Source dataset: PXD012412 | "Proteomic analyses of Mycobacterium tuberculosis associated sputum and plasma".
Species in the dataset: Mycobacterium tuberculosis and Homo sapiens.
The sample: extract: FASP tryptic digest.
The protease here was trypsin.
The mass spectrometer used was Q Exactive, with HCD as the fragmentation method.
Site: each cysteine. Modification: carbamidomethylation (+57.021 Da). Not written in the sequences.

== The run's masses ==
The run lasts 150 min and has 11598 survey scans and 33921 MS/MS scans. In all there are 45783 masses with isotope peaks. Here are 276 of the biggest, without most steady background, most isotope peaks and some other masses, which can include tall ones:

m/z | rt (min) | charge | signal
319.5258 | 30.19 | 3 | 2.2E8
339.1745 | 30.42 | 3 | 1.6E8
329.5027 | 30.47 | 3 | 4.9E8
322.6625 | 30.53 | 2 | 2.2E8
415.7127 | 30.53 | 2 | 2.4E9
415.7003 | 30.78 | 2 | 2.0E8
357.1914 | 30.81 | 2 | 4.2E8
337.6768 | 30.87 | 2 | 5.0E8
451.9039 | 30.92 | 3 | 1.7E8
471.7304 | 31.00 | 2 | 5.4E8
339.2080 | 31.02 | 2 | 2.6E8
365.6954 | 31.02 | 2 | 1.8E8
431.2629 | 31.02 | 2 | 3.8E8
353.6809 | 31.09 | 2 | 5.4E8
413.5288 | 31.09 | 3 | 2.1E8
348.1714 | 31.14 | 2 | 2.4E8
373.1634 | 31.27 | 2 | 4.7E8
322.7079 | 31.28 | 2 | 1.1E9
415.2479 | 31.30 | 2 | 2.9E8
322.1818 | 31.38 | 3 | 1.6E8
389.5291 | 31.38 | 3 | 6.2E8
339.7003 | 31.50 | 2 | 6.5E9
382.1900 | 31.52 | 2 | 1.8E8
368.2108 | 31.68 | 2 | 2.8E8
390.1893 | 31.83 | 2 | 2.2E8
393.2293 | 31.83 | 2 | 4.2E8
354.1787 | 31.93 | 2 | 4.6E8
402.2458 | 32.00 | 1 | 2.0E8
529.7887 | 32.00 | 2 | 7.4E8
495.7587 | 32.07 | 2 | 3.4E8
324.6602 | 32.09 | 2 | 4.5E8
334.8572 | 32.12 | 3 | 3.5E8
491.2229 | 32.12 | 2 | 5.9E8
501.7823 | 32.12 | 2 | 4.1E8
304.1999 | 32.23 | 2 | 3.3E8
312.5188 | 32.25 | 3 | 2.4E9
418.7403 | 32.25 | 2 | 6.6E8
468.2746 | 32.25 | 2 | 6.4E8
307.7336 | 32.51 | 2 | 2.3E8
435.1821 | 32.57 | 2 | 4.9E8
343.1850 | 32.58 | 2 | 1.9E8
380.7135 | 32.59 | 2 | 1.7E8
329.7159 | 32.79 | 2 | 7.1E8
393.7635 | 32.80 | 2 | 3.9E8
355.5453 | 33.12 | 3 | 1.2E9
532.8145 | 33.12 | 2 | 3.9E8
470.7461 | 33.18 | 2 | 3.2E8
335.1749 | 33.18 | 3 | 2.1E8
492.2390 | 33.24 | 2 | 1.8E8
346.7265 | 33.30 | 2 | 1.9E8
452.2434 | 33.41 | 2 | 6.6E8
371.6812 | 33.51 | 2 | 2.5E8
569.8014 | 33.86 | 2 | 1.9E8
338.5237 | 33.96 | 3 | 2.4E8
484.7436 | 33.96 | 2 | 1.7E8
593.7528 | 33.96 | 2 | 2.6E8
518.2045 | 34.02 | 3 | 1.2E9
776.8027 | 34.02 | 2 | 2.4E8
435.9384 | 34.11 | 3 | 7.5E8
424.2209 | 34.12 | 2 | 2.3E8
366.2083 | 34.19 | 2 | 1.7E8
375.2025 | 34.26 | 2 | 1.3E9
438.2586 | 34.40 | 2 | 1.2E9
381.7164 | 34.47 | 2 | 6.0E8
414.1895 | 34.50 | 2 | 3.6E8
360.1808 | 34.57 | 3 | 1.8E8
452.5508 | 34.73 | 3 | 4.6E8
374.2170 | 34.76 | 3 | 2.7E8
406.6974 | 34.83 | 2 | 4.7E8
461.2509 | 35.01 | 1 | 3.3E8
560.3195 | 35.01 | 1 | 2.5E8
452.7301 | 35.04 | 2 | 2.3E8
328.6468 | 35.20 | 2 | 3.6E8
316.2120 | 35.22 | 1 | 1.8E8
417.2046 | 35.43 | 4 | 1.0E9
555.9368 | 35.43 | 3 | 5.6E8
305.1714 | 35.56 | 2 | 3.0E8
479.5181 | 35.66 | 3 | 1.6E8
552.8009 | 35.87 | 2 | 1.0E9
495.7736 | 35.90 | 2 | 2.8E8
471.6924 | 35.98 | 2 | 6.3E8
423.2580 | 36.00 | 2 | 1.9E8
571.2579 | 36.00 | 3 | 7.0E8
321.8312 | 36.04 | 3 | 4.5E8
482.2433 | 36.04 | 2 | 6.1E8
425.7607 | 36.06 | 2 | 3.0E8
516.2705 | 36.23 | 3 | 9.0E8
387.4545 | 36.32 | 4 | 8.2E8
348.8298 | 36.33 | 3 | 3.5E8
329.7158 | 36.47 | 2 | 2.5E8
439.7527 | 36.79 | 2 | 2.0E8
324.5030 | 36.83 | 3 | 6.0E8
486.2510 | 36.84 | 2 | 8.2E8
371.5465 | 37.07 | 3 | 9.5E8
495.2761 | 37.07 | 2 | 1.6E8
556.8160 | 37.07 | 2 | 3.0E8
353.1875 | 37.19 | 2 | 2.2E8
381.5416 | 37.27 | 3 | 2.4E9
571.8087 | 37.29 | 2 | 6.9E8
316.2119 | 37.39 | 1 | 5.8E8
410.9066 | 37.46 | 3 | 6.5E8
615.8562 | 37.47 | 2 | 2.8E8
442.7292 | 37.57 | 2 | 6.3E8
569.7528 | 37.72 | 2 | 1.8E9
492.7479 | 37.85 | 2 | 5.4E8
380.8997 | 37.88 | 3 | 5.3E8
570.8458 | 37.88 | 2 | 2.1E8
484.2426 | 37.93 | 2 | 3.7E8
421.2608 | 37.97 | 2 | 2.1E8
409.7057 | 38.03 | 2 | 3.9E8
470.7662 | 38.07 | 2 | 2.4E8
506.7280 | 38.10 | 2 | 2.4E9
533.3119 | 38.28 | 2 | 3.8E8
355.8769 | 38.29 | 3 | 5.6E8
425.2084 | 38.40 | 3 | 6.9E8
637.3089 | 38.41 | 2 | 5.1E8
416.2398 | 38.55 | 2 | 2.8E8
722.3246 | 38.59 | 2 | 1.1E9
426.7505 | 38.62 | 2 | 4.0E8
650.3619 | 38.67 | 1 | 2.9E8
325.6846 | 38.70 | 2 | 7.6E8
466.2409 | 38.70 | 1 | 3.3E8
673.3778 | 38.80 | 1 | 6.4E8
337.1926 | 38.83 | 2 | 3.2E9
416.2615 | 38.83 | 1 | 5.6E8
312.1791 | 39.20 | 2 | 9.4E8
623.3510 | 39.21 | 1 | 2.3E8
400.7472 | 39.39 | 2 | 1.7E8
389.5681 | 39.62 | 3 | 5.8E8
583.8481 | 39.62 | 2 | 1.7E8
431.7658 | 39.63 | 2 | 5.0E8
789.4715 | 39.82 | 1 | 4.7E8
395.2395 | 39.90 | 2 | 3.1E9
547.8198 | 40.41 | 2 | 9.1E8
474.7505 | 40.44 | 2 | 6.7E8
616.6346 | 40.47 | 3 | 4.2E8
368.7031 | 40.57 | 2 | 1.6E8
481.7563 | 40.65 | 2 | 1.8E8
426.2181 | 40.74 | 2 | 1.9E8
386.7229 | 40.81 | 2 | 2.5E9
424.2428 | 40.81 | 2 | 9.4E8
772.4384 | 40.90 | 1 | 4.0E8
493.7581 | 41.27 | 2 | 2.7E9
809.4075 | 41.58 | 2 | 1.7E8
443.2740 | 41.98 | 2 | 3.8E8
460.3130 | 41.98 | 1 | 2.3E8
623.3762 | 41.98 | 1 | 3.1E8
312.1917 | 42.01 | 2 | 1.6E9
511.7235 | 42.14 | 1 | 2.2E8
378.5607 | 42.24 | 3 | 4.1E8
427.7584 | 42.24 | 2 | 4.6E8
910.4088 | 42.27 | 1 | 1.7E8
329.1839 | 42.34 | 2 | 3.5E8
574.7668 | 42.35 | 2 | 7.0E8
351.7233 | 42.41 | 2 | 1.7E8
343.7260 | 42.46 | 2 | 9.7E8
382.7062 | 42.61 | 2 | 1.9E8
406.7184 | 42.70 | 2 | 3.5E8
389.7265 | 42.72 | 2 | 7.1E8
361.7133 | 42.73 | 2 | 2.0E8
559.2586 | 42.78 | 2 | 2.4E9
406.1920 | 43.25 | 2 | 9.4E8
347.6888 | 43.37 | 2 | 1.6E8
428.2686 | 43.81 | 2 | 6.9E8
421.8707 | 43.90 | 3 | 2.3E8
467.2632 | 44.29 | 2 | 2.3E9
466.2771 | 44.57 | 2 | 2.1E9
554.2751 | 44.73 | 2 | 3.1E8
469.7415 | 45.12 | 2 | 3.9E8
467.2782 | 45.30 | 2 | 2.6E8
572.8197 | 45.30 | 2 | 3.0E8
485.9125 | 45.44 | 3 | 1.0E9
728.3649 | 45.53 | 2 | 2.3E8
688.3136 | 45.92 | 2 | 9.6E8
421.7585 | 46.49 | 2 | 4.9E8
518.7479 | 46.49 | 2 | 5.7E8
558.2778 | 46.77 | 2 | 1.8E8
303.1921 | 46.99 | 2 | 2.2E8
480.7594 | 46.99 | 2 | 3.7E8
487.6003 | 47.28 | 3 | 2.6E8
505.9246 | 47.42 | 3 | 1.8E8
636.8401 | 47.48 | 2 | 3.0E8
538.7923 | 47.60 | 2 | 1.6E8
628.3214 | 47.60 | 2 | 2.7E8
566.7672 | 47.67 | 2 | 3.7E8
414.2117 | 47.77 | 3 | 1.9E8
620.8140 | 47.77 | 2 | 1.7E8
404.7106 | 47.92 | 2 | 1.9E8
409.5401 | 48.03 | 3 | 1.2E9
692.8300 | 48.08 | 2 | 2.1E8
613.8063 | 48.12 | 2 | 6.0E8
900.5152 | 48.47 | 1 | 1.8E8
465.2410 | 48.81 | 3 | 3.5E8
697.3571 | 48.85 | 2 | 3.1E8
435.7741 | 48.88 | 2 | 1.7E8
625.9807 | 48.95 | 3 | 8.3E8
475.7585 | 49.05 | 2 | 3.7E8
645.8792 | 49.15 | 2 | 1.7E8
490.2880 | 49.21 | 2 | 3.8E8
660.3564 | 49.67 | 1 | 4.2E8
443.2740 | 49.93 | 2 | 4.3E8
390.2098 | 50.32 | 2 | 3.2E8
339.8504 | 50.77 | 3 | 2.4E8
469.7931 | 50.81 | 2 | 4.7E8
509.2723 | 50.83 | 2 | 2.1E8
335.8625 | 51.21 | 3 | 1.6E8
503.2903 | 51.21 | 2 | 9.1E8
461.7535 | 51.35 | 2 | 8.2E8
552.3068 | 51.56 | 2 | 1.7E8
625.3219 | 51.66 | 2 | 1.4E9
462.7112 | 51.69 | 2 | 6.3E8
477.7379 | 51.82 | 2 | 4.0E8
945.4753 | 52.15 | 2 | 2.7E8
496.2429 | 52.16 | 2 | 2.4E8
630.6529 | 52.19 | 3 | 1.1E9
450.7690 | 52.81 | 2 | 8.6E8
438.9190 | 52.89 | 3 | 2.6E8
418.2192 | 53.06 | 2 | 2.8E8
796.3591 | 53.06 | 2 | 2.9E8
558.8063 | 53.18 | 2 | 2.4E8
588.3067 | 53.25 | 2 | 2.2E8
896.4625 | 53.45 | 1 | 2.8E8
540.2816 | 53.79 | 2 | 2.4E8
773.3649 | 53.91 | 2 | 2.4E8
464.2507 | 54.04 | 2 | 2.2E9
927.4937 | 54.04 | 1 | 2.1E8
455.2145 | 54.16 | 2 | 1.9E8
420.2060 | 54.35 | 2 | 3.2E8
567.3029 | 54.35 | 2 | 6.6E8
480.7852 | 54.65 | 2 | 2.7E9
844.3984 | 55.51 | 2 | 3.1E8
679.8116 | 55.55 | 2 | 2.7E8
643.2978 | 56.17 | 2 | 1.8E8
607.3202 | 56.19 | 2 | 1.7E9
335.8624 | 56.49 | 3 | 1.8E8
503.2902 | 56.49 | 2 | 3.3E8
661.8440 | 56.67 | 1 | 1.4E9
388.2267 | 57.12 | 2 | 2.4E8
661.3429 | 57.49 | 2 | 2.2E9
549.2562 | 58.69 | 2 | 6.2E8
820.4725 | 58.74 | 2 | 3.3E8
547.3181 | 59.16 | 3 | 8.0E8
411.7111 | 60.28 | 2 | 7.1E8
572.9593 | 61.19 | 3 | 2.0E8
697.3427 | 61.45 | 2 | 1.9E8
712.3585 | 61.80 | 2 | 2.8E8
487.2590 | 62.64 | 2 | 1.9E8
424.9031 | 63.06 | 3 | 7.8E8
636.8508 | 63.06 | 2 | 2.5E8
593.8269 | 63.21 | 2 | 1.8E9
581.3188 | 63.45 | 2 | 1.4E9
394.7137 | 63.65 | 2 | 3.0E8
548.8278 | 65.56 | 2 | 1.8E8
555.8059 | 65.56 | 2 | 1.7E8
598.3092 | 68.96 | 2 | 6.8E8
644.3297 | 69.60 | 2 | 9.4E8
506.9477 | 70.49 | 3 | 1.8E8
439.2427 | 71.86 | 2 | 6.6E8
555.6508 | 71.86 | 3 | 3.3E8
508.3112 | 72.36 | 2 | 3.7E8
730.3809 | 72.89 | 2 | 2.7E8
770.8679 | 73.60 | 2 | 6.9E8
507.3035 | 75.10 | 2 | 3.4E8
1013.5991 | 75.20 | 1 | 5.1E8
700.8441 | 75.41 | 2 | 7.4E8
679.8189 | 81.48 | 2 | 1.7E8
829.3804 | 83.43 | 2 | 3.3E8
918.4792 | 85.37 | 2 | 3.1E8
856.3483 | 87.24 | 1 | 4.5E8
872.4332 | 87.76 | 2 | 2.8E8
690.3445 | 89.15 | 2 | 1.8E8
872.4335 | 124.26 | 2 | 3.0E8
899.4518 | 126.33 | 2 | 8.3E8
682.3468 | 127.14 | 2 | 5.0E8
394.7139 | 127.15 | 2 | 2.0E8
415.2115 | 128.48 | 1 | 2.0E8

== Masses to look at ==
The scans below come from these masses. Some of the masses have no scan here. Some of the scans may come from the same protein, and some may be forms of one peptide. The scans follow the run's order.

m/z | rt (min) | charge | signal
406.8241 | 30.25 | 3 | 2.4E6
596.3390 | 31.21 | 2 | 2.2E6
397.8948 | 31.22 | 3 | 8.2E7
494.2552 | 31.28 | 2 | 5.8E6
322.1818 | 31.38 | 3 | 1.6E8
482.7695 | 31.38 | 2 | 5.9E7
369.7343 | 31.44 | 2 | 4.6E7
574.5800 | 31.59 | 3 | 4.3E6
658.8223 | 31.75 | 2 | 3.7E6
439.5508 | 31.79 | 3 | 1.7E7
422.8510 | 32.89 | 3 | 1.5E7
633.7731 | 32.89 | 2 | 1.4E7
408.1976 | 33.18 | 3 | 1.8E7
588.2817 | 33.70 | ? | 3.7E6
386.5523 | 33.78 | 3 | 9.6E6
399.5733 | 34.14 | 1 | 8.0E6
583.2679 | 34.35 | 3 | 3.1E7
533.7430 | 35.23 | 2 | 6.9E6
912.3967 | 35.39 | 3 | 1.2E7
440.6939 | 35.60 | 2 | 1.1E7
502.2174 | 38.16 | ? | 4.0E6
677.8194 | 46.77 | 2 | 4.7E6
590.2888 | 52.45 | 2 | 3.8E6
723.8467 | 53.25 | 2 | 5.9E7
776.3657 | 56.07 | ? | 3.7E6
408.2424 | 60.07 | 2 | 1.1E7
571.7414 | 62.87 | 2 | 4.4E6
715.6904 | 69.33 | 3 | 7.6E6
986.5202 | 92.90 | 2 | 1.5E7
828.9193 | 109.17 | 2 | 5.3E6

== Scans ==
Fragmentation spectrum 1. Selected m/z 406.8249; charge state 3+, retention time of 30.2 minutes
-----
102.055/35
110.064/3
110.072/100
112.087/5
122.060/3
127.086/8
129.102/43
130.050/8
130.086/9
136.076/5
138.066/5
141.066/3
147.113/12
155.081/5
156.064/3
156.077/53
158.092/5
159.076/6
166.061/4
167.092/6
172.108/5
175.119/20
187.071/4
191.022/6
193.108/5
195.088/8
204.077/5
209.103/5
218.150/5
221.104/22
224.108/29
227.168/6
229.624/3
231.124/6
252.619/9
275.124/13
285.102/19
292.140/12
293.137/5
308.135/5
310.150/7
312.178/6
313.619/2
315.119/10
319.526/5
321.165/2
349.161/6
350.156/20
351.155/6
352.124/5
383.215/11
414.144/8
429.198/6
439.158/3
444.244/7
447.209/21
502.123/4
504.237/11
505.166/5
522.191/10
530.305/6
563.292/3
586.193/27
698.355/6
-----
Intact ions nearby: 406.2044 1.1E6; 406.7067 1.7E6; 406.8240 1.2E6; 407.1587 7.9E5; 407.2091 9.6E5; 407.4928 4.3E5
Peptide matches:
1. M(+15.99)HEGDEGPGHH | 0.99
Source protein: Protein S100-A9 (S100A9, P06702)
Fragment matches: 102.055 (imm. E), 110.072 (imm. H), 127.086 (int(GP-CO)), 138.066 (y(1)-H2O), 155.081 (int(GP)), 156.077 (y(1)), 159.076 (int(EG-CO)), 167.092 (int(GH-CO)), 187.071 (int(EG)), 195.088 (int(GH)), 221.104 (b(2)-CH4SO), 224.108 (y(4)^2), 252.619 (y(5)^2), 275.124 (y(2)-H2O), 285.102 (b(2)), 292.140 (int(PGH)), 293.137 (y(2)), 308.135 (y(6)-H2O^2), 349.161 (int(GPGH)), 350.156 (y(3)), 414.144 (b(3)), 429.198 (y(4)-H2O), 439.158 (int(HEGD)), 447.209 (y(4)), 504.237 (y(5)), 522.191 (b(5)-CH4SO), 586.193 (b(5))

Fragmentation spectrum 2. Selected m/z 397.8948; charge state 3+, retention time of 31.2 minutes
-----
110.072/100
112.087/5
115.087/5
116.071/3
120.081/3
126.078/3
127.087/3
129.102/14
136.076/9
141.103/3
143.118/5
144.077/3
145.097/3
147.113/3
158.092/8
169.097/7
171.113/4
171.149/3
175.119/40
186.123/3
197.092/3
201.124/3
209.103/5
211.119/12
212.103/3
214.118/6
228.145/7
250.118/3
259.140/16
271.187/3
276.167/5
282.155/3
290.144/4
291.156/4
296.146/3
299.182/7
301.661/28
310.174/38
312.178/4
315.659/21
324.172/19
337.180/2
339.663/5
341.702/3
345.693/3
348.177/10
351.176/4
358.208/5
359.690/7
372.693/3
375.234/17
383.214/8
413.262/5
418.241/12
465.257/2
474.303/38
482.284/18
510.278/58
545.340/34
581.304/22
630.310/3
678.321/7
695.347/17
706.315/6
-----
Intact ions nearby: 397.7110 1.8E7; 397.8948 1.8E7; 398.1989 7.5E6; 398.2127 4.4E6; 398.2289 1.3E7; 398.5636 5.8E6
Peptide matches:
1. ARAPNHAVVTR | 0.99
Source protein: Serotransferrin (TF, P02787)
Fragment matches: 110.072 (imm. H), 112.087 (imm. R-NH3), 141.103 (int(AP-CO)), 143.118 (int(AV-CO)), 158.092 (y(1)-NH3), 169.097 (int(AP)), 171.113 (int(AV)), 175.119 (y(1)), 201.124 (int(VT)), 209.103 (int(HA)), 211.119 (b(2)-NH3), 212.103 (int(PN)), 228.145 (b(2)), 259.140 (y(2)-NH3), 271.187 (a(3)), 276.167 (y(2)), 282.155 (b(3)-NH3), 299.182 (b(3)), 315.659 (b(6)-NH3^2), 324.172 (b(6)^2), 341.702 (y(6)^2), 351.176 (b(7)-NH3^2), 358.208 (y(3)-NH3), 359.690 (b(7)^2), 375.234 (y(3)), 474.303 (y(4)), 482.284 (a(5)), 510.278 (b(5)), 545.340 (y(5)), 630.310 (b(6)-NH3)

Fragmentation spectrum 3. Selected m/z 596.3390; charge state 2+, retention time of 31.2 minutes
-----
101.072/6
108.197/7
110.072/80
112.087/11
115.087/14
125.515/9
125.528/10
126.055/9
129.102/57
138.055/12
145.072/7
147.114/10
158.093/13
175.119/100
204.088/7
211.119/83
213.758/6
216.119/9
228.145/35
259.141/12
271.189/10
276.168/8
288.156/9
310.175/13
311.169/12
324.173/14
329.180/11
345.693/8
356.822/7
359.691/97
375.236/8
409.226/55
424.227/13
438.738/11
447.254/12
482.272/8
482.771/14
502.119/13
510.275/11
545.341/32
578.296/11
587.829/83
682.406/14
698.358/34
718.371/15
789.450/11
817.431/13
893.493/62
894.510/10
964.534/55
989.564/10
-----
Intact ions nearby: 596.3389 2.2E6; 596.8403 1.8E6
The same neutral mass as scan 2, in a different charge state and at about the same time. Recurring here: scan 2's b(2), b(5), b(6)^2, b(7)^2, y(1), y(2), y(3) and y(5).
Peptide matches:
1. ARAPNHAVVTR | 0.99
Source protein: Serotransferrin (TF, P02787)
Fragment matches: 110.072 (imm. H), 112.087 (imm. R-NH3), 158.093 (y(1)-NH3), 175.119 (y(1)), 211.119 (b(2)-NH3), 228.145 (b(2)), 259.141 (y(2)-NH3), 271.189 (a(3)), 276.168 (y(2)), 324.173 (b(6)^2), 359.691 (b(7)^2), 375.236 (y(3)), 409.226 (b(8)^2), 438.738 (y(8)-NH3^2), 447.254 (y(8)^2), 482.771 (y(9)^2), 510.275 (b(5)), 545.341 (y(5)), 587.829 (precursor-NH3^2), 682.406 (y(6)), 718.371 (b(7)), 893.493 (y(8)), 964.534 (y(9))

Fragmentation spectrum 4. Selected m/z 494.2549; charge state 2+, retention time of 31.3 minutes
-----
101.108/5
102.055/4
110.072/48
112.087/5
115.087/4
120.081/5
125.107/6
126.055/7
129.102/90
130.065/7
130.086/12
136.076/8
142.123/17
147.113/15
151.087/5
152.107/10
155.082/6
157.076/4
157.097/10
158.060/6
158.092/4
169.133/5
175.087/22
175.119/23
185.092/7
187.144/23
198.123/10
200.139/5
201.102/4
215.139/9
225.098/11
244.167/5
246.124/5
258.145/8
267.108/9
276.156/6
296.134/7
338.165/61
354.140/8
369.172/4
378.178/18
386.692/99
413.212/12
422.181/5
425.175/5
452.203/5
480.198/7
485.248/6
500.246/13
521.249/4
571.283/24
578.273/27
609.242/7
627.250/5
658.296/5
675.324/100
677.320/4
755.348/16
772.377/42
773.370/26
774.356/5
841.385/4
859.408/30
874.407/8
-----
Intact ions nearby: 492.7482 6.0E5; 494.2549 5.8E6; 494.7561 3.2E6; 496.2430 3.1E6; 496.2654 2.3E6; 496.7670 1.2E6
Peptide matches:
1. KSPPGVCSR | 0.99
Source protein: Alpha-2-antiplasmin (SERPINF2, P08697)
Fragment matches: 101.108 (a(1)), 112.087 (imm. R-NH3), 129.102 (int(GV-CO)), 155.082 (int(PG)), 157.097 (int(GV)), 158.092 (y(1)-NH3), 175.119 (y(1)), 185.092 (int(SP)), 198.123 (b(2)-H2O), 338.165 (y(6)^2), 378.178 (y(7)-NH3^2), 386.692 (y(7)^2), 422.181 (y(3)), 485.248 (precursor-H2O^2), 521.249 (y(4)), 578.273 (y(5)), 658.296 (y(6)-NH3), 675.324 (y(6)), 755.348 (y(7)-NH3), 772.377 (y(7)), 859.408 (y(8))

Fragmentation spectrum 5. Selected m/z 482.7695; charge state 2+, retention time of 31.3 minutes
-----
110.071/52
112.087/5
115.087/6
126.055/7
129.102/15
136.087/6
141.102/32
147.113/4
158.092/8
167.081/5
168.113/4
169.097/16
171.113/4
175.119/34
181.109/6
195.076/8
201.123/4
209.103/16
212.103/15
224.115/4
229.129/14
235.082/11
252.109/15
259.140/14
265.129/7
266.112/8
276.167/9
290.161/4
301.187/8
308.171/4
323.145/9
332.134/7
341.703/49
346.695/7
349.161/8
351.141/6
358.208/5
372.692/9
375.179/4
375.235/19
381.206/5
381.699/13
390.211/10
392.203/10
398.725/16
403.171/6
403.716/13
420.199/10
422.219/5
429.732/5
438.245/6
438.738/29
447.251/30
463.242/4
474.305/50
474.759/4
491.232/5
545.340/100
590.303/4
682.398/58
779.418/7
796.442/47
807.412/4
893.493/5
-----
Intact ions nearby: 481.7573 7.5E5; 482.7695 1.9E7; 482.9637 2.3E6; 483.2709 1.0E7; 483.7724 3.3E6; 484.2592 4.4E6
Against scan 2, this peptide measures about 227.14 Da lighter. The peaks in common include that scan's y(1), y(2), y(3), y(4), y(5) and y(6)^2.
Peptide matches:
1. APNHAVVTR | 0.99
Source protein: Serotransferrin (TF, P02787)
Fragment matches: 110.071 (imm. H), 112.087 (imm. R-NH3), 141.102 (a(2)), 158.092 (y(1)-NH3), 169.097 (b(2)), 171.113 (int(AV)), 175.119 (y(1)), 181.109 (int(HA-CO)), 201.123 (int(VT)), 209.103 (int(HA)), 212.103 (int(PN)), 224.115 (int(NH-CO)), 252.109 (int(NH)), 259.140 (y(2)-NH3), 265.129 (b(3)-H2O), 266.112 (b(3)-NH3), 276.167 (y(2)), 308.171 (int(HAV)), 323.145 (int(NHA)), 341.703 (y(6)^2), 349.161 (int(PNH)), 358.208 (y(3)-NH3), 375.235 (y(3)), 390.211 (y(7)-NH3^2), 392.203 (a(4)), 398.725 (y(7)^2), 403.171 (b(4)-NH3), 420.199 (b(4)), 438.245 (y(8)-H2O^2), 438.738 (y(8)-NH3^2), 447.251 (y(8)^2), 463.242 (a(5)), 474.305 (y(4)), 491.232 (b(5)), 545.340 (y(5)), 590.303 (b(6)), 682.398 (y(6)), 779.418 (y(7)-NH3), 796.442 (y(7)), 893.493 (y(8))

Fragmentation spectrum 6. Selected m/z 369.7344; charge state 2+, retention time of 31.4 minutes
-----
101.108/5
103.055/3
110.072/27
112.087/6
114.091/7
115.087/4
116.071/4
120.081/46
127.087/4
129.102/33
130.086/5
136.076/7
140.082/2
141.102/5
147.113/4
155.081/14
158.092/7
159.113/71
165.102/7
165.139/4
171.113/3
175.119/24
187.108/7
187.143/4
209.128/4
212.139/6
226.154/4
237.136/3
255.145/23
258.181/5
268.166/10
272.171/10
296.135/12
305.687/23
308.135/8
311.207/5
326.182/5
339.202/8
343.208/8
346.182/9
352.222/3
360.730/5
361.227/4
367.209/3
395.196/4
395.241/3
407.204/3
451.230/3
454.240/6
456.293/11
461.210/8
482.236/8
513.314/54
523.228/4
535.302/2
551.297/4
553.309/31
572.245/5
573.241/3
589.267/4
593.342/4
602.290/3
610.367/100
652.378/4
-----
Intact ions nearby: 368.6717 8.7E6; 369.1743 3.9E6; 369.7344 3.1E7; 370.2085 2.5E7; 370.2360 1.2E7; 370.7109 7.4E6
Peptide matches:
1. KPGLAPR | 0.99
Source protein: Immunoglobulin kappa variable 3D-20 (IGKV3D-20, A0A0C4DH25)
Fragment matches: 101.108 (a(1)), 112.087 (imm. R-NH3), 127.087 (int(PG-CO)), 155.081 (int(PG)), 158.092 (y(1)-NH3), 171.113 (int(GL)), 175.119 (y(1)), 209.128 (b(2)-NH3), 226.154 (b(2)), 255.145 (y(2)-NH3), 268.166 (int(PGL)), 272.171 (y(2)), 305.687 (y(6)^2), 326.182 (y(3)-NH3), 339.202 (int(PGLA)), 343.208 (y(3)), 360.730 (precursor-H2O^2), 456.293 (y(4)), 513.314 (y(5)), 593.342 (y(6)-NH3), 610.367 (y(6))

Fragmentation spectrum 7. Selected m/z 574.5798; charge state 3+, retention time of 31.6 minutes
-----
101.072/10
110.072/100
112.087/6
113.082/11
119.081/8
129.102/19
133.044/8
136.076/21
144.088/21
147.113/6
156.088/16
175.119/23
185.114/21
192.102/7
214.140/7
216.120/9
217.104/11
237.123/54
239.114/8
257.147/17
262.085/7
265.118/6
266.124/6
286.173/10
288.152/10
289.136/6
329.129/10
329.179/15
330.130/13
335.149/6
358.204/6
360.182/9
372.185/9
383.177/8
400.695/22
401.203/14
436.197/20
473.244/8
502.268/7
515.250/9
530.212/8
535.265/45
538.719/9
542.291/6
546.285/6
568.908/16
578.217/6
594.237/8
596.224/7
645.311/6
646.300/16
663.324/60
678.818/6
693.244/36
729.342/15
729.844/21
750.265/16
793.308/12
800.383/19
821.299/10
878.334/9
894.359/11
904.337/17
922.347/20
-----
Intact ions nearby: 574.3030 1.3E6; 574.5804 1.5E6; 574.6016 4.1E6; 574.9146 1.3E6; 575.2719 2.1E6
Peptide matches:
1. RCTCN(+0.98)GATHQVTCR | 0.99
Source protein: IgGFc-binding protein (FCGBP, Q9Y6R7)
Fragment matches: 101.072 (imm. Q), 110.072 (imm. H), 112.087 (imm. R-NH3), 133.044 (imm. C(cam)), 175.119 (y(1)), 239.114 (int(TH)), 262.085 (int(CT)), 266.124 (int(HQ)), 329.179 (int(QVT)), 335.149 (y(2)), 400.695 (y(6)^2), 436.197 (y(3)), 515.250 (y(9)^2), 530.212 (b(9)^2), 535.265 (y(4)), 568.908 (precursor-NH3^3), 578.217 (b(4)), 594.237 (b(10)^2), 645.311 (y(5)-H2O), 646.300 (y(5)-NH3), 663.324 (y(5)), 693.244 (b(5)), 750.265 (b(6)), 793.308 (a(7)), 800.383 (y(6)), 821.299 (b(7)), 894.359 (a(8)), 904.337 (b(8)-H2O), 922.347 (b(8))

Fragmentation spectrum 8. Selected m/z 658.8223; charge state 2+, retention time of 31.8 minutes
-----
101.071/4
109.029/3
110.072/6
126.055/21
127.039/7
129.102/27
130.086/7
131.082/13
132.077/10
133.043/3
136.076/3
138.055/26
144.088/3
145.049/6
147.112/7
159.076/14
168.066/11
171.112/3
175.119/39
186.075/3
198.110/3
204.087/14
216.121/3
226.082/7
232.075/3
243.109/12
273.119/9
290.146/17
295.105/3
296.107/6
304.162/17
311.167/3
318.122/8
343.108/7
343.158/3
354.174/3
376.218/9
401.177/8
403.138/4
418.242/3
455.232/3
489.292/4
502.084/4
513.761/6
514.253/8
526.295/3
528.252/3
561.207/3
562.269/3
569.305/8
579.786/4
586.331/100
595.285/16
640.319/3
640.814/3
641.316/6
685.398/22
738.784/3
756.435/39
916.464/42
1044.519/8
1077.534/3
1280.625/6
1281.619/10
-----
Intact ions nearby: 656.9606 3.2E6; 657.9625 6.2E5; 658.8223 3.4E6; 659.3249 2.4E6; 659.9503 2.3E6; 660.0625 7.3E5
Peptide matches:
1. SANQCAVPAKDR | 0.99
Source protein: Trefoil factor 3 (TFF3, Q07654)
Fragment matches: 101.071 (imm. Q), 131.082 (a(2)), 133.043 (imm. C(cam)), 159.076 (b(2)), 171.112 (int(AV)), 175.119 (y(1)), 232.075 (int(CA)), 243.109 (int(NQ)), 273.119 (b(3)), 290.146 (y(2)), 401.177 (b(4)), 403.138 (int(NQC)), 418.242 (y(3)), 513.761 (y(9)-H2O^2), 514.253 (b(10)^2), 561.207 (b(5)), 569.305 (y(5)-NH3), 579.786 (y(10)^2), 586.331 (y(5)), 685.398 (y(6)), 756.435 (y(7)), 916.464 (y(8)), 1044.519 (y(9))

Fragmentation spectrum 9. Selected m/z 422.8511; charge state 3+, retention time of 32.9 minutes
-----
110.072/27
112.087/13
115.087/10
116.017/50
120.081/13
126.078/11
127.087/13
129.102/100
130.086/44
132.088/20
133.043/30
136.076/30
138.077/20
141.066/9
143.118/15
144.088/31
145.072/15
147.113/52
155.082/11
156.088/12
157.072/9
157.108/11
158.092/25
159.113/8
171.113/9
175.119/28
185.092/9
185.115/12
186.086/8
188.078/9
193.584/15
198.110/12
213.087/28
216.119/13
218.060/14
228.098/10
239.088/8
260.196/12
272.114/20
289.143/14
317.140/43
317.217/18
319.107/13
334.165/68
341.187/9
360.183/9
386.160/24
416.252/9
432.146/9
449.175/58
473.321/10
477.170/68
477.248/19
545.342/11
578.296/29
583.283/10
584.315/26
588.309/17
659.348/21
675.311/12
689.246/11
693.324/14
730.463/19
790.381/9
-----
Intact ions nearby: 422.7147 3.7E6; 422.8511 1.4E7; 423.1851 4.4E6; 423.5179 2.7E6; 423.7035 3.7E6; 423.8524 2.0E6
Peptide matches:
1. RCCPDTCGIK | 0.99
Source protein: Antileukoproteinase (SLPI, P03973)
Fragment matches: 112.087 (imm. R-NH3), 129.102 (y(1)-H2O), 130.086 (y(1)-NH3), 133.043 (imm. C(cam)), 147.113 (y(1)), 159.113 (y(3)^2), 239.088 (b(3)^2), 260.196 (y(2)), 289.143 (a(2)), 317.140 (b(2)), 317.217 (y(3)), 319.107 (int(TCG)), 449.175 (a(3)), 477.170 (b(3)), 477.248 (y(4)), 578.296 (y(5)), 675.311 (y(6)-H2O), 689.246 (b(5)), 693.324 (y(6)), 790.381 (y(7))

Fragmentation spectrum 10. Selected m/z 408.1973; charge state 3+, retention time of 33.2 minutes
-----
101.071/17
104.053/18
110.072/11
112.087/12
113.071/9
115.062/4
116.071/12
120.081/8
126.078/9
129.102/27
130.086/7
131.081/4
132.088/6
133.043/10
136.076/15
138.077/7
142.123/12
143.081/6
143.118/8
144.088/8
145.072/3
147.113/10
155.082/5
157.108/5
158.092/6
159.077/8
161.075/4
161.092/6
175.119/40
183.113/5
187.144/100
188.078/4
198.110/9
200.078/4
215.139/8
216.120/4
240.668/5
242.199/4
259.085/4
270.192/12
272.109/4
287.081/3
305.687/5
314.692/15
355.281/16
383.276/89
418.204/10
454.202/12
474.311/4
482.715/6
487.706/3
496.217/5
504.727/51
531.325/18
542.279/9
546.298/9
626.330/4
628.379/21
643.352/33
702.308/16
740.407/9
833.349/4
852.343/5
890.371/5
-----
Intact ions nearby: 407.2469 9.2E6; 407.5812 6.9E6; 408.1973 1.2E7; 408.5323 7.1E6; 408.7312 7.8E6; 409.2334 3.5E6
Peptide matches:
1. TITGMCNNRR | 0.90
Source protein: Myeloperoxidase (MPO, P05164)
Fragment matches: 104.053 (imm. M), 112.087 (imm. R-NH3), 133.043 (imm. C(cam)), 157.108 (y(1)-H2O), 158.092 (y(1)-NH3), 175.119 (y(1)), 187.144 (a(2)), 215.139 (b(2)), 454.202 (y(7)^2), 496.217 (y(8)-NH3^2), 504.727 (y(8)^2), 542.279 (y(4)-NH3), 702.308 (y(5)-NH3), 833.349 (y(6)-NH3), 890.371 (y(7)-NH3)

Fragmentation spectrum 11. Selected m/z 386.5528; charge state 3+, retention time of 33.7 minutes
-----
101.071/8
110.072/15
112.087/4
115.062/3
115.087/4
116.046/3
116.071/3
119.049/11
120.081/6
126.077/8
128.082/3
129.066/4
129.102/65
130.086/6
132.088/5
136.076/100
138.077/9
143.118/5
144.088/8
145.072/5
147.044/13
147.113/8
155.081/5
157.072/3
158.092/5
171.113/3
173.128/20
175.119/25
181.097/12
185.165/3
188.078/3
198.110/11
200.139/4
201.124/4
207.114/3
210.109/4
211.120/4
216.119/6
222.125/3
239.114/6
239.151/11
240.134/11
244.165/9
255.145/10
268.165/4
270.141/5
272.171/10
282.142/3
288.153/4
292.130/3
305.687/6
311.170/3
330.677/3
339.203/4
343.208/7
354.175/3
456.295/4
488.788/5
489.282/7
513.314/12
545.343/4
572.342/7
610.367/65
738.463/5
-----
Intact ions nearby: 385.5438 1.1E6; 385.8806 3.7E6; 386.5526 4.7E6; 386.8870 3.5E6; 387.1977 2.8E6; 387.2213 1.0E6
Against scan 6, this peptide measures about 419.18 Da heavier. The peaks in common include scan 6's y(1), y(2), y(3), y(4), y(5), y(6) and y(6)^2.
Peptide matches:
1. YQQKPGLAPR | 0.99
Source protein: Immunoglobulin kappa variable 3D-20 (IGKV3D-20, A0A0C4DH25)
Fragment matches: 101.071 (imm. Q), 112.087 (imm. R-NH3), 136.076 (imm. Y), 143.118 (int(GL-CO)), 155.081 (int(PG)), 158.092 (y(1)-NH3), 171.113 (int(GL)), 175.119 (y(1)), 255.145 (y(2)-NH3), 268.165 (int(PGL)), 272.171 (y(2)), 292.130 (b(2)), 305.687 (y(6)^2), 339.203 (int(PGLA)), 343.208 (y(3)), 456.295 (y(4)), 489.282 (y(9)-NH3^2), 513.314 (y(5)), 610.367 (y(6)), 738.463 (y(7))

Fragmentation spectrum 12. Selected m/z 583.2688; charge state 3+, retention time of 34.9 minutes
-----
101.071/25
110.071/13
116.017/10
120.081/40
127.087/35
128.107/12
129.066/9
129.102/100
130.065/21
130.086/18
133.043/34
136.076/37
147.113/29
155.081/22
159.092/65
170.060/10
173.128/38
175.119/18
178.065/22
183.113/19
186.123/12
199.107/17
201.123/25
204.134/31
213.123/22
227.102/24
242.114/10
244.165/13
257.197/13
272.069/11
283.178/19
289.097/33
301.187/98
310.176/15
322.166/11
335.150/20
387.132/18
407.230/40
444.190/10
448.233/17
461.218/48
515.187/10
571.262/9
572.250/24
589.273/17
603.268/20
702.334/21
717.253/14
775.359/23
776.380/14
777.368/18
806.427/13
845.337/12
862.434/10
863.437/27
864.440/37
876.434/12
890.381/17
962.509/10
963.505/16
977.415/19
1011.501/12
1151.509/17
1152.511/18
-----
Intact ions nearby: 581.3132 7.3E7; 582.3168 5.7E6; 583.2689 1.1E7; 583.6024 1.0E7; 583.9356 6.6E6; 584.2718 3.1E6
Peptide matches:
1. KKPECQSDWQCPGK | 0.99
Source protein: Antileukoproteinase (SLPI, P03973)
Fragment matches: 101.071 (imm. Q), 129.102 (b(2)^2), 130.086 (y(1)-NH3), 133.043 (imm. C(cam)), 147.113 (y(1)), 159.092 (imm. W), 186.123 (y(2)-H2O), 204.134 (y(2)), 257.197 (b(2)), 283.178 (y(3)-H2O), 301.187 (y(3)), 322.166 (b(5)^2), 387.132 (int(PEC)), 444.190 (y(4)-NH3), 461.218 (y(4)), 571.262 (b(9)-H2O^2), 572.250 (y(5)-NH3), 589.273 (y(5)), 717.253 (int(PECQSD)), 775.359 (y(6)), 890.381 (y(7)), 977.415 (y(8))

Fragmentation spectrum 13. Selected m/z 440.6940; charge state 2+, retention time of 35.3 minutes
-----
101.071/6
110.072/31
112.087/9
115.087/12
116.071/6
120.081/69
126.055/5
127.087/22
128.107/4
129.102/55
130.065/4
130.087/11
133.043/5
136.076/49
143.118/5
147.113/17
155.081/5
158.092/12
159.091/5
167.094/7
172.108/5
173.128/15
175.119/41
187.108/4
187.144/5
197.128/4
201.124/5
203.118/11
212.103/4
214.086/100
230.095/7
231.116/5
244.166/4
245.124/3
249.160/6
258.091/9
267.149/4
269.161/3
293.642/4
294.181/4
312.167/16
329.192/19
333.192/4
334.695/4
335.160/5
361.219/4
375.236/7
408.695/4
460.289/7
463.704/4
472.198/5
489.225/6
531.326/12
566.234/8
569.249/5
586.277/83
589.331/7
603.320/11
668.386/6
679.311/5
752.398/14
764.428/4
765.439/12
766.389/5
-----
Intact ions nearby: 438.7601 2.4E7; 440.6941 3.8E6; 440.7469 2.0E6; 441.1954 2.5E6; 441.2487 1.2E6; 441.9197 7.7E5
Peptide matches:
1. FM(+15.99)PCPGR | 0.98
Source protein: Hemopexin (HPX, P02790)
Fragment matches: 112.087 (imm. R-NH3), 120.081 (imm. F), 133.043 (imm. C(cam)), 158.092 (y(1)-NH3), 175.119 (y(1)), 293.642 (y(5)^2), 312.167 (y(3)-NH3), 329.192 (y(3)), 408.695 (precursor-CH4SO^2), 472.198 (y(4)-NH3), 489.225 (y(4)), 569.249 (y(5)-NH3), 586.277 (y(5))

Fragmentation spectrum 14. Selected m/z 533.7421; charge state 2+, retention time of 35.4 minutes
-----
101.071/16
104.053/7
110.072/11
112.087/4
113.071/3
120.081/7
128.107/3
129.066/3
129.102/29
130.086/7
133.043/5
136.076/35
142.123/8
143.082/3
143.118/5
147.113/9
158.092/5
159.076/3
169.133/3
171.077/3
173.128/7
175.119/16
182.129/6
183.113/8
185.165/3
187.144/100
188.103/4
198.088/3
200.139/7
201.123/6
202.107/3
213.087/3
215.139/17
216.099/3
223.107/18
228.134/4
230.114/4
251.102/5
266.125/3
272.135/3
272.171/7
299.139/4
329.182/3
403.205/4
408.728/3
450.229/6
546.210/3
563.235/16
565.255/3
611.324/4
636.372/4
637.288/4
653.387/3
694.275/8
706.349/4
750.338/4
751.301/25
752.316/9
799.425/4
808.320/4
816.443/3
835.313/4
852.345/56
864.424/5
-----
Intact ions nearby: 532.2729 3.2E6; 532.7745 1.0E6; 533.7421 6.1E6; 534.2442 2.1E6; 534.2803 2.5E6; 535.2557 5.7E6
Peptide matches:
1. TITGMCNNR | 0.99
Source protein: Myeloperoxidase (MPO, P05164)
Fragment matches: 104.053 (imm. M), 112.087 (imm. R-NH3), 133.043 (imm. C(cam)), 158.092 (y(1)-NH3), 159.076 (int(TG)), 175.119 (y(1)), 187.144 (a(2)), 215.139 (b(2)), 272.135 (y(2)-NH3), 403.205 (y(3)), 546.210 (y(4)-NH3), 563.235 (y(4)), 694.275 (y(5)), 751.301 (y(6)), 835.313 (y(7)-NH3), 852.345 (y(7))

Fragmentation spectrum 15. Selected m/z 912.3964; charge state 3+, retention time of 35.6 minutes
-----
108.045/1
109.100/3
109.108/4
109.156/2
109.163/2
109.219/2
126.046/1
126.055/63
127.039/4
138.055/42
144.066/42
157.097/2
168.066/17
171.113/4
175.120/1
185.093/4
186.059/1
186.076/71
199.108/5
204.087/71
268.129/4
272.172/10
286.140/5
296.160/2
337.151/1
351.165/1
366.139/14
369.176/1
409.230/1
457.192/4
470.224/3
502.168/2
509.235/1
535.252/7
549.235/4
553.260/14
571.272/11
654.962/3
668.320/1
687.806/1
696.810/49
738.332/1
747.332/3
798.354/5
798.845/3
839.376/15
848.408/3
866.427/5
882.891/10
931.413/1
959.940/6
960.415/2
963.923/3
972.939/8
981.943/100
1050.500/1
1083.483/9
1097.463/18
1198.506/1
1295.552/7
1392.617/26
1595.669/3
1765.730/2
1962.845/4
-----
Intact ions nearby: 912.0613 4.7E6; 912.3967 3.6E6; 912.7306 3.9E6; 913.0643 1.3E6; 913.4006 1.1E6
Peptide matches: not identified

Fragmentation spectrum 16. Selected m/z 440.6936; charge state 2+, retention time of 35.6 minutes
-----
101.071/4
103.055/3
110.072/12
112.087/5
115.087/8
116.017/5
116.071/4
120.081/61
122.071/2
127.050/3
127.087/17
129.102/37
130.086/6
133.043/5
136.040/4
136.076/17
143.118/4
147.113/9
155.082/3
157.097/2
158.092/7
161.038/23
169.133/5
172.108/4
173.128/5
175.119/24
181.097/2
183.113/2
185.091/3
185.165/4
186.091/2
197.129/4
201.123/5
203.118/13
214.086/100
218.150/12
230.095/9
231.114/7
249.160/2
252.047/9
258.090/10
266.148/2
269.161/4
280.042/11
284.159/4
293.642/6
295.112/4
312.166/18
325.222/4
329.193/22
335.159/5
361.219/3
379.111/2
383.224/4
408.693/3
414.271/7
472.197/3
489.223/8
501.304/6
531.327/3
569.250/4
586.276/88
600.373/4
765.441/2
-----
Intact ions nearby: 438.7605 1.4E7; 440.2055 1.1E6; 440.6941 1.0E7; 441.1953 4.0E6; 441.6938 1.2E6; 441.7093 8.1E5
The same precursor as scan 13 and at about the same time. Shared peaks include scan 13's y(1), y(3), y(4), y(5) and y(5)^2.
Peptide matches:
1. FM(+15.99)PCPGR | 0.95
Source protein: Hemopexin (HPX, P02790)
Fragment matches: 112.087 (imm. R-NH3), 120.081 (imm. F), 133.043 (imm. C(cam)), 158.092 (y(1)-NH3), 175.119 (y(1)), 231.114 (b(2)-CH4SO), 293.642 (y(5)^2), 295.112 (b(2)), 312.166 (y(3)-NH3), 329.193 (y(3)), 408.693 (precursor-CH4SO^2), 472.197 (y(4)-NH3), 489.223 (y(4)), 569.250 (y(5)-NH3), 586.276 (y(5))

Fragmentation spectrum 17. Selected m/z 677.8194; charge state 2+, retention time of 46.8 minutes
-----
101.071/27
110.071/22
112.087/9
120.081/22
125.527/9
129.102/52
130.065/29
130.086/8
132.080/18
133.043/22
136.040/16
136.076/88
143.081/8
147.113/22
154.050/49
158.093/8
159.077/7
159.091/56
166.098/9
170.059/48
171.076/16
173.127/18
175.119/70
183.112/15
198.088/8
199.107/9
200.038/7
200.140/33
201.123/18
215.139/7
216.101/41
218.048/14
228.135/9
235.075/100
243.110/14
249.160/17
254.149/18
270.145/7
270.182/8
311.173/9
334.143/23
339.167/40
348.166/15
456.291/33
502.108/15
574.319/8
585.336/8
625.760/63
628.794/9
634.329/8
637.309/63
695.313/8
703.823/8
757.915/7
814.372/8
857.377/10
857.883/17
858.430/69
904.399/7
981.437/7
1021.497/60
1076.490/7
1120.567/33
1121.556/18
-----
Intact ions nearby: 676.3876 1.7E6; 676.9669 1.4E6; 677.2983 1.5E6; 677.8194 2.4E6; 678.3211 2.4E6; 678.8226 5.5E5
Peptide matches:
1. SM(+15.99)VYGSEEPLAR | 0.99
Source protein: Myeloperoxidase (MPO, P05164)
Fragment matches: 112.087 (imm. R-NH3), 136.076 (imm. Y), 158.093 (y(1)-NH3), 171.076 (b(2)-CH4SO), 175.119 (y(1)), 235.075 (b(2)), 270.145 (b(3)-CH4SO), 334.143 (b(3)), 456.291 (y(4)), 585.336 (y(5)), 858.430 (y(8)), 1021.497 (y(9)), 1120.567 (y(10))

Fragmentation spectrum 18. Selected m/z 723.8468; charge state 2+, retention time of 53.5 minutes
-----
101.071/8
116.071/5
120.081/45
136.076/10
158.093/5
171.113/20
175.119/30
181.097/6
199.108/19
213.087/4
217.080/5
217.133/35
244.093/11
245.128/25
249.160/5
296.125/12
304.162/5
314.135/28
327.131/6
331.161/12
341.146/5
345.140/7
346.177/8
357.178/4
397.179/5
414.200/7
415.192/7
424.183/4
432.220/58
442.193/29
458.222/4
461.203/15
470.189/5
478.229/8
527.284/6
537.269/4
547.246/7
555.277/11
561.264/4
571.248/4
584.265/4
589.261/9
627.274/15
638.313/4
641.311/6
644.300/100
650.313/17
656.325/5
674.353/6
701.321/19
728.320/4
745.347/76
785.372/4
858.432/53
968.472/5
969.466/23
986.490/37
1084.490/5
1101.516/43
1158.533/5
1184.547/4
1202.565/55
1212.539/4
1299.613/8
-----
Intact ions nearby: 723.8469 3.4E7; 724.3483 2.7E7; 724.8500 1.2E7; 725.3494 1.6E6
Peptide matches:
1. FPTDQLTPDQER | 0.99
Source protein: Myeloperoxidase (MPO, P05164)
Fragment matches: 101.071 (imm. Q), 120.081 (imm. F), 158.093 (y(1)-NH3), 171.113 (int(PT-CO)), 175.119 (y(1)), 181.097 (int(PT-H2O)), 199.108 (int(PT)), 213.087 (int(PD)), 217.080 (int(TD)), 217.133 (a(2)), 244.093 (int(DQ)), 245.128 (b(2)), 296.125 (int(PTD-H2O)), 304.162 (y(2)), 314.135 (int(PTD)), 327.131 (int(TDQ-H2O)), 341.146 (int(PDQ)), 345.140 (int(TDQ)), 346.177 (b(3)), 357.178 (int(DQL)), 415.192 (y(3)-NH3), 432.220 (y(3)), 442.193 (int(PTDQ)), 458.222 (int(TDQL)), 461.203 (b(4)), 470.189 (int(PDQE)), 547.246 (y(4)), 555.277 (int(PTDQL)), 561.264 (a(5)), 571.248 (b(5)-H2O), 589.261 (b(5)), 627.274 (y(5)-NH3), 641.311 (y(11)-H2O^2), 644.300 (y(5)), 650.313 (y(11)^2), 656.325 (int(PTDQLT)), 728.320 (y(6)-NH3), 745.347 (y(6)), 858.432 (y(7)), 968.472 (y(8)-H2O), 969.466 (y(8)-NH3), 986.490 (y(8)), 1084.490 (y(9)-NH3), 1101.516 (y(9)), 1184.547 (y(10)-H2O), 1202.565 (y(10)), 1299.613 (y(11))

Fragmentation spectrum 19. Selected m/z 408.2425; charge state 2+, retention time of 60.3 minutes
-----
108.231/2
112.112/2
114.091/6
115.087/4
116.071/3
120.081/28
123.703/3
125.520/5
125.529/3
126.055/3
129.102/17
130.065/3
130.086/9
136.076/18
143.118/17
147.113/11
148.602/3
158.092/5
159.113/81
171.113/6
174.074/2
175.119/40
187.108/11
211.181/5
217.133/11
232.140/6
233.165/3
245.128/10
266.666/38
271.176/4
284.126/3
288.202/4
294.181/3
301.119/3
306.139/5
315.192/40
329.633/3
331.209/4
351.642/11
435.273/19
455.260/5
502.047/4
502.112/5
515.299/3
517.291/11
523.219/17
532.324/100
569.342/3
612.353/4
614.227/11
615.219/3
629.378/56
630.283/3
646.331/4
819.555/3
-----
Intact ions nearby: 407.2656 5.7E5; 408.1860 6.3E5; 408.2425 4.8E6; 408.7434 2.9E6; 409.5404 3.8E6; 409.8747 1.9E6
Peptide matches:
1. SVPPFLR | 0.99
Source protein: Chitinase-3-like protein 1 (CHI3L1, P36222)
Fragment matches: 120.081 (imm. F), 158.092 (y(1)-NH3), 159.113 (a(2)), 175.119 (y(1)), 187.108 (b(2)), 217.133 (int(PF-CO)), 245.128 (int(PF)), 266.666 (y(4)^2), 271.176 (y(2)-NH3), 288.202 (y(2)), 294.181 (int(VPP)), 315.192 (y(5)^2), 435.273 (y(3)), 515.299 (y(4)-NH3), 532.324 (y(4)), 612.353 (y(5)-NH3), 629.378 (y(5))

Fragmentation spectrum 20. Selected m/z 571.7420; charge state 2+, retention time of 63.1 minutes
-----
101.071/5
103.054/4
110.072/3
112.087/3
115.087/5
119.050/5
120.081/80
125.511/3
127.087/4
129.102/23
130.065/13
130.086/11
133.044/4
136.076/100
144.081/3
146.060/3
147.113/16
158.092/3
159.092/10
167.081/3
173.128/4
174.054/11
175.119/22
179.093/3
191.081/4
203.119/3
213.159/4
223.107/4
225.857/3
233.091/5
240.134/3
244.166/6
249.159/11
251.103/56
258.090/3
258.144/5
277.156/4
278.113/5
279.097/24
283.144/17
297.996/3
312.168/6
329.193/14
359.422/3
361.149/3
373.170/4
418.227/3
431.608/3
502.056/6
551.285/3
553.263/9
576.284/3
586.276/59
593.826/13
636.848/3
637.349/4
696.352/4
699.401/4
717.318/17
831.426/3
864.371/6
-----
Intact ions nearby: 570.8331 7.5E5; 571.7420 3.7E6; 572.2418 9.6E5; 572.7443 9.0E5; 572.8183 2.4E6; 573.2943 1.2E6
Against scan 13, the neutral mass is about 262.10 Da heavier. The peaks in common include scan 13's y(1), y(3) and y(5).
Peptide matches:
1. DYFMPCPGR | 0.99
Source protein: Hemopexin (HPX, P02790)
Fragment matches: 112.087 (imm. R-NH3), 120.081 (imm. F), 133.044 (imm. C(cam)), 136.076 (imm. Y), 158.092 (y(1)-NH3), 175.119 (y(1)), 251.103 (a(2)), 258.090 (int(PC)), 279.097 (b(2)), 312.168 (y(3)-NH3), 329.193 (y(3)), 586.276 (y(5)), 717.318 (y(6))

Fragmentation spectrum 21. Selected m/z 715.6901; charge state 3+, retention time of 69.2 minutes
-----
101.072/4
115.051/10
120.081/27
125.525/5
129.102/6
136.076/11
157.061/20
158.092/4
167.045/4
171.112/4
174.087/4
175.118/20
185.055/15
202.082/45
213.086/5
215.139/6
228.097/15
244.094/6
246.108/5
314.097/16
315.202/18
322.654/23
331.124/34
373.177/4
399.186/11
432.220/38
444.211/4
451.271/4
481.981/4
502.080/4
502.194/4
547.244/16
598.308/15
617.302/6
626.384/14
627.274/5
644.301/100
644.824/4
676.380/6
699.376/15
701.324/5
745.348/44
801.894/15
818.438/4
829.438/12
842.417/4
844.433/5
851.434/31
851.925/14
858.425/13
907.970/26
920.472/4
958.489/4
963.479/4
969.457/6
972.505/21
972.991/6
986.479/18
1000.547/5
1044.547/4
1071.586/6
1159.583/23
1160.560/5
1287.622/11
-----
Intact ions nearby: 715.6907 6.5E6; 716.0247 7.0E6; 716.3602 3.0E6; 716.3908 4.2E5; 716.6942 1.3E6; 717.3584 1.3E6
Against scan 18, the neutral mass is about 698.37 Da heavier. Recurring here: scan 18's y(1), y(3), y(4), y(5), y(6), y(7) and y(8). Shifted by that mass: that scan's b(3) to 1044.547 (b(9) here), b(4) to 1159.583 (b(10) here), b(5) to 1287.622 (b(11) here).
Peptide matches:
1. SNEIVRFPTDQLTPDQER | 0.99
Source protein: Myeloperoxidase (MPO, P05164)
Fragment matches: 101.072 (imm. Q), 120.081 (imm. F), 158.092 (y(1)-NH3), 174.087 (a(2)), 175.118 (y(1)), 185.055 (b(2)-NH3), 202.082 (b(2)), 213.086 (int(PD)), 215.139 (int(LT)), 244.094 (int(NE)), 314.097 (b(3)-NH3), 322.654 (y(5)^2), 331.124 (b(3)), 373.177 (y(6)^2), 432.220 (y(3)), 444.211 (b(4)), 547.244 (y(4)), 627.274 (y(5)-NH3), 644.301 (y(5)), 699.376 (b(6)), 745.348 (y(6)), 801.894 (y(13)^2), 842.417 (y(14)-H2O^2), 851.434 (y(14)^2), 858.425 (y(7)), 907.970 (y(15)^2), 963.479 (y(16)-H2O^2), 969.457 (y(8)-NH3), 972.505 (y(16)^2), 986.479 (y(8)), 1044.547 (b(9)), 1159.583 (b(10)), 1287.622 (b(11))

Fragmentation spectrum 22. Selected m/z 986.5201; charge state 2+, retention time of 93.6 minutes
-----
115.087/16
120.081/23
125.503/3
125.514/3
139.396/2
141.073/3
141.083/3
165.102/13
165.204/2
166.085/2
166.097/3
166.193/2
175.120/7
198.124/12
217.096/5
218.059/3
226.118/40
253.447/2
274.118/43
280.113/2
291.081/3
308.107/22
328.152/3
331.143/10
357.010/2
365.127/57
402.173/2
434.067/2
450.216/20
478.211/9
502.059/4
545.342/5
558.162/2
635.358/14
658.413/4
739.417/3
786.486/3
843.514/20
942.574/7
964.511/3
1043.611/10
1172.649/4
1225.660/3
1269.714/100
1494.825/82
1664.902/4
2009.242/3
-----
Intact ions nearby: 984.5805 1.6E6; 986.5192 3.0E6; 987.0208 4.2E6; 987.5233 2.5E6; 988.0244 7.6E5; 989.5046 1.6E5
Peptide matches:
1. FCGLPQPETVGQLGTVLR | 0.99
Source protein: Myeloperoxidase (MPO, P05164)
Fragment matches: 120.081 (imm. F), 175.120 (y(1)), 198.124 (int(PQ-CO)), 218.059 (int(CG)), 226.118 (int(PQ)), 280.113 (a(2)), 308.107 (b(2)), 328.152 (int(PET)), 331.143 (int(CGL)), 365.127 (b(3)), 450.216 (a(4)), 478.211 (b(4)), 545.342 (y(5)), 635.358 (y(12)^2), 658.413 (y(6)), 739.417 (y(14)-NH3^2), 786.486 (y(7)), 843.514 (y(8)), 942.574 (y(9)), 1043.611 (y(10)), 1172.649 (y(11)), 1269.714 (y(12)), 1494.825 (y(14)), 1664.902 (y(16))

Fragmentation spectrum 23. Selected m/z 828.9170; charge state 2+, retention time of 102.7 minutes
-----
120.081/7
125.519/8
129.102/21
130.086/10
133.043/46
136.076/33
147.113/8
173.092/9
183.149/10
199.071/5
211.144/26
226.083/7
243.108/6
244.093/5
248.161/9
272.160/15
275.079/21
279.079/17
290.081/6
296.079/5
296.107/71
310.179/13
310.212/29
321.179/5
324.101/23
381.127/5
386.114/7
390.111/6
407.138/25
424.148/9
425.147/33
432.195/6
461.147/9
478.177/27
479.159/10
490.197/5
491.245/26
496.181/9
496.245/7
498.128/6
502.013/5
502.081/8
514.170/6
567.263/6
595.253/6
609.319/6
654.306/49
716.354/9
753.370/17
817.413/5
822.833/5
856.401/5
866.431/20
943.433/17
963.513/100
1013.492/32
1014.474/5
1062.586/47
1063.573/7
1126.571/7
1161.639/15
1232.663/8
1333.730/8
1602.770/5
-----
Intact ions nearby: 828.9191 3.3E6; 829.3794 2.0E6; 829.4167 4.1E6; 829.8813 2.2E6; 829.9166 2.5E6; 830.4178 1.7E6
Peptide matches:
1. CYTAVVPLVYGGETK | 0.99
Source protein: Immunoglobulin J chain (JCHAIN, P01591)
Fragment matches: 129.102 (y(1)-H2O), 130.086 (y(1)-NH3), 133.043 (a(1)), 136.076 (imm. Y), 147.113 (y(1)), 173.092 (int(TA)), 183.149 (int(PL-CO)), 211.144 (int(PL)), 226.083 (int(GGE-H2O)), 244.093 (int(GGE)), 248.161 (y(2)), 272.160 (int(TAV)), 296.107 (a(2)), 310.212 (int(VPL)), 324.101 (b(2)), 407.138 (b(3)-H2O), 425.147 (b(3)), 478.177 (b(4)-H2O), 491.245 (y(5)), 496.181 (b(4)), 595.253 (b(5)), 654.306 (y(6)), 753.370 (y(7)), 963.513 (y(9)), 1062.586 (y(10)), 1161.639 (y(11)), 1333.730 (y(13))

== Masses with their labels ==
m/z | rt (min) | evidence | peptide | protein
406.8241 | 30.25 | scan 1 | M(+15.99)HEGDEGPGHH | S100A9
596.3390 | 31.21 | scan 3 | ARAPNHAVVTR | TF
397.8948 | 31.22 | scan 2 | ARAPNHAVVTR | TF
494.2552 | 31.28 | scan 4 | KSPPGVCSR | SERPINF2
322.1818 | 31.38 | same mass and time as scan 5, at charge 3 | APNHAVVTR | TF
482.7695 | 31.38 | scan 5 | APNHAVVTR | TF
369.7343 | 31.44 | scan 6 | KPGLAPR | IGKV3D-20
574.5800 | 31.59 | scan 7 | RCTCN(+0.98)GATHQVTCR | FCGBP
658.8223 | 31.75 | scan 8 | SANQCAVPAKDR | TFF3
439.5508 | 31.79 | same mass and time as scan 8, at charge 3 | SANQCAVPAKDR | TFF3
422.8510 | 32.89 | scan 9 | RCCPDTCGIK | SLPI
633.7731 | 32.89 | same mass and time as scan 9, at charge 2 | RCCPDTCGIK | SLPI
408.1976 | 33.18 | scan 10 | TITGMCNNRR | MPO
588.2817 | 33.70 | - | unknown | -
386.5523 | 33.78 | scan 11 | YQQKPGLAPR | IGKV3D-20
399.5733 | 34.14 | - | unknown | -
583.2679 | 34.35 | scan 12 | KKPECQSDWQCPGK | SLPI
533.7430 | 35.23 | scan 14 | TITGMCNNR | MPO
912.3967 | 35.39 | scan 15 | unknown | -
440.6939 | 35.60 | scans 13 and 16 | FM(+15.99)PCPGR | HPX
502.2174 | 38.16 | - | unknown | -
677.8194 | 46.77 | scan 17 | SM(+15.99)VYGSEEPLAR | MPO
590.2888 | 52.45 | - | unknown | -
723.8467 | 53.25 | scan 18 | FPTDQLTPDQER | MPO
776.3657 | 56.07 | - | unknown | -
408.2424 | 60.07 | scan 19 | SVPPFLR | CHI3L1
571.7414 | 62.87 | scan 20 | DYFMPCPGR | HPX
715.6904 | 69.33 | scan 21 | SNEIVRFPTDQLTPDQER | MPO
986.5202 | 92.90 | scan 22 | FCGLPQPETVGQLGTVLR | MPO
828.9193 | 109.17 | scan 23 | CYTAVVPLVYGGETK | JCHAIN

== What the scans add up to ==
- Scans 2, 3 and 5: 2 peptides of Serotransferrin (TF, P02787). These scans cover residues 599-609 of its 698 residues.
- Scans 6 and 11: 2 peptides of Immunoglobulin kappa variable 3D-20 (IGKV3D-20, A0A0C4DH25). These scans cover residues 57-66 of its 116 residues.
- Scans 9 and 12: 2 peptides of Antileukoproteinase (SLPI, P03973). These scans cover residues 47-60 and 62-71 of its 132 residues.
- Scans 10, 14, 17, 18, 21 and 22: 6 peptides of Myeloperoxidase (MPO, P05164). These scans cover residues 175-184, 231-248, 340-351 and 605-622 of its 745 residues.
- Scans 13, 16 and 20: 2 peptides of Hemopexin (HPX, P02790). These scans cover residues 226-234 of its 462 residues.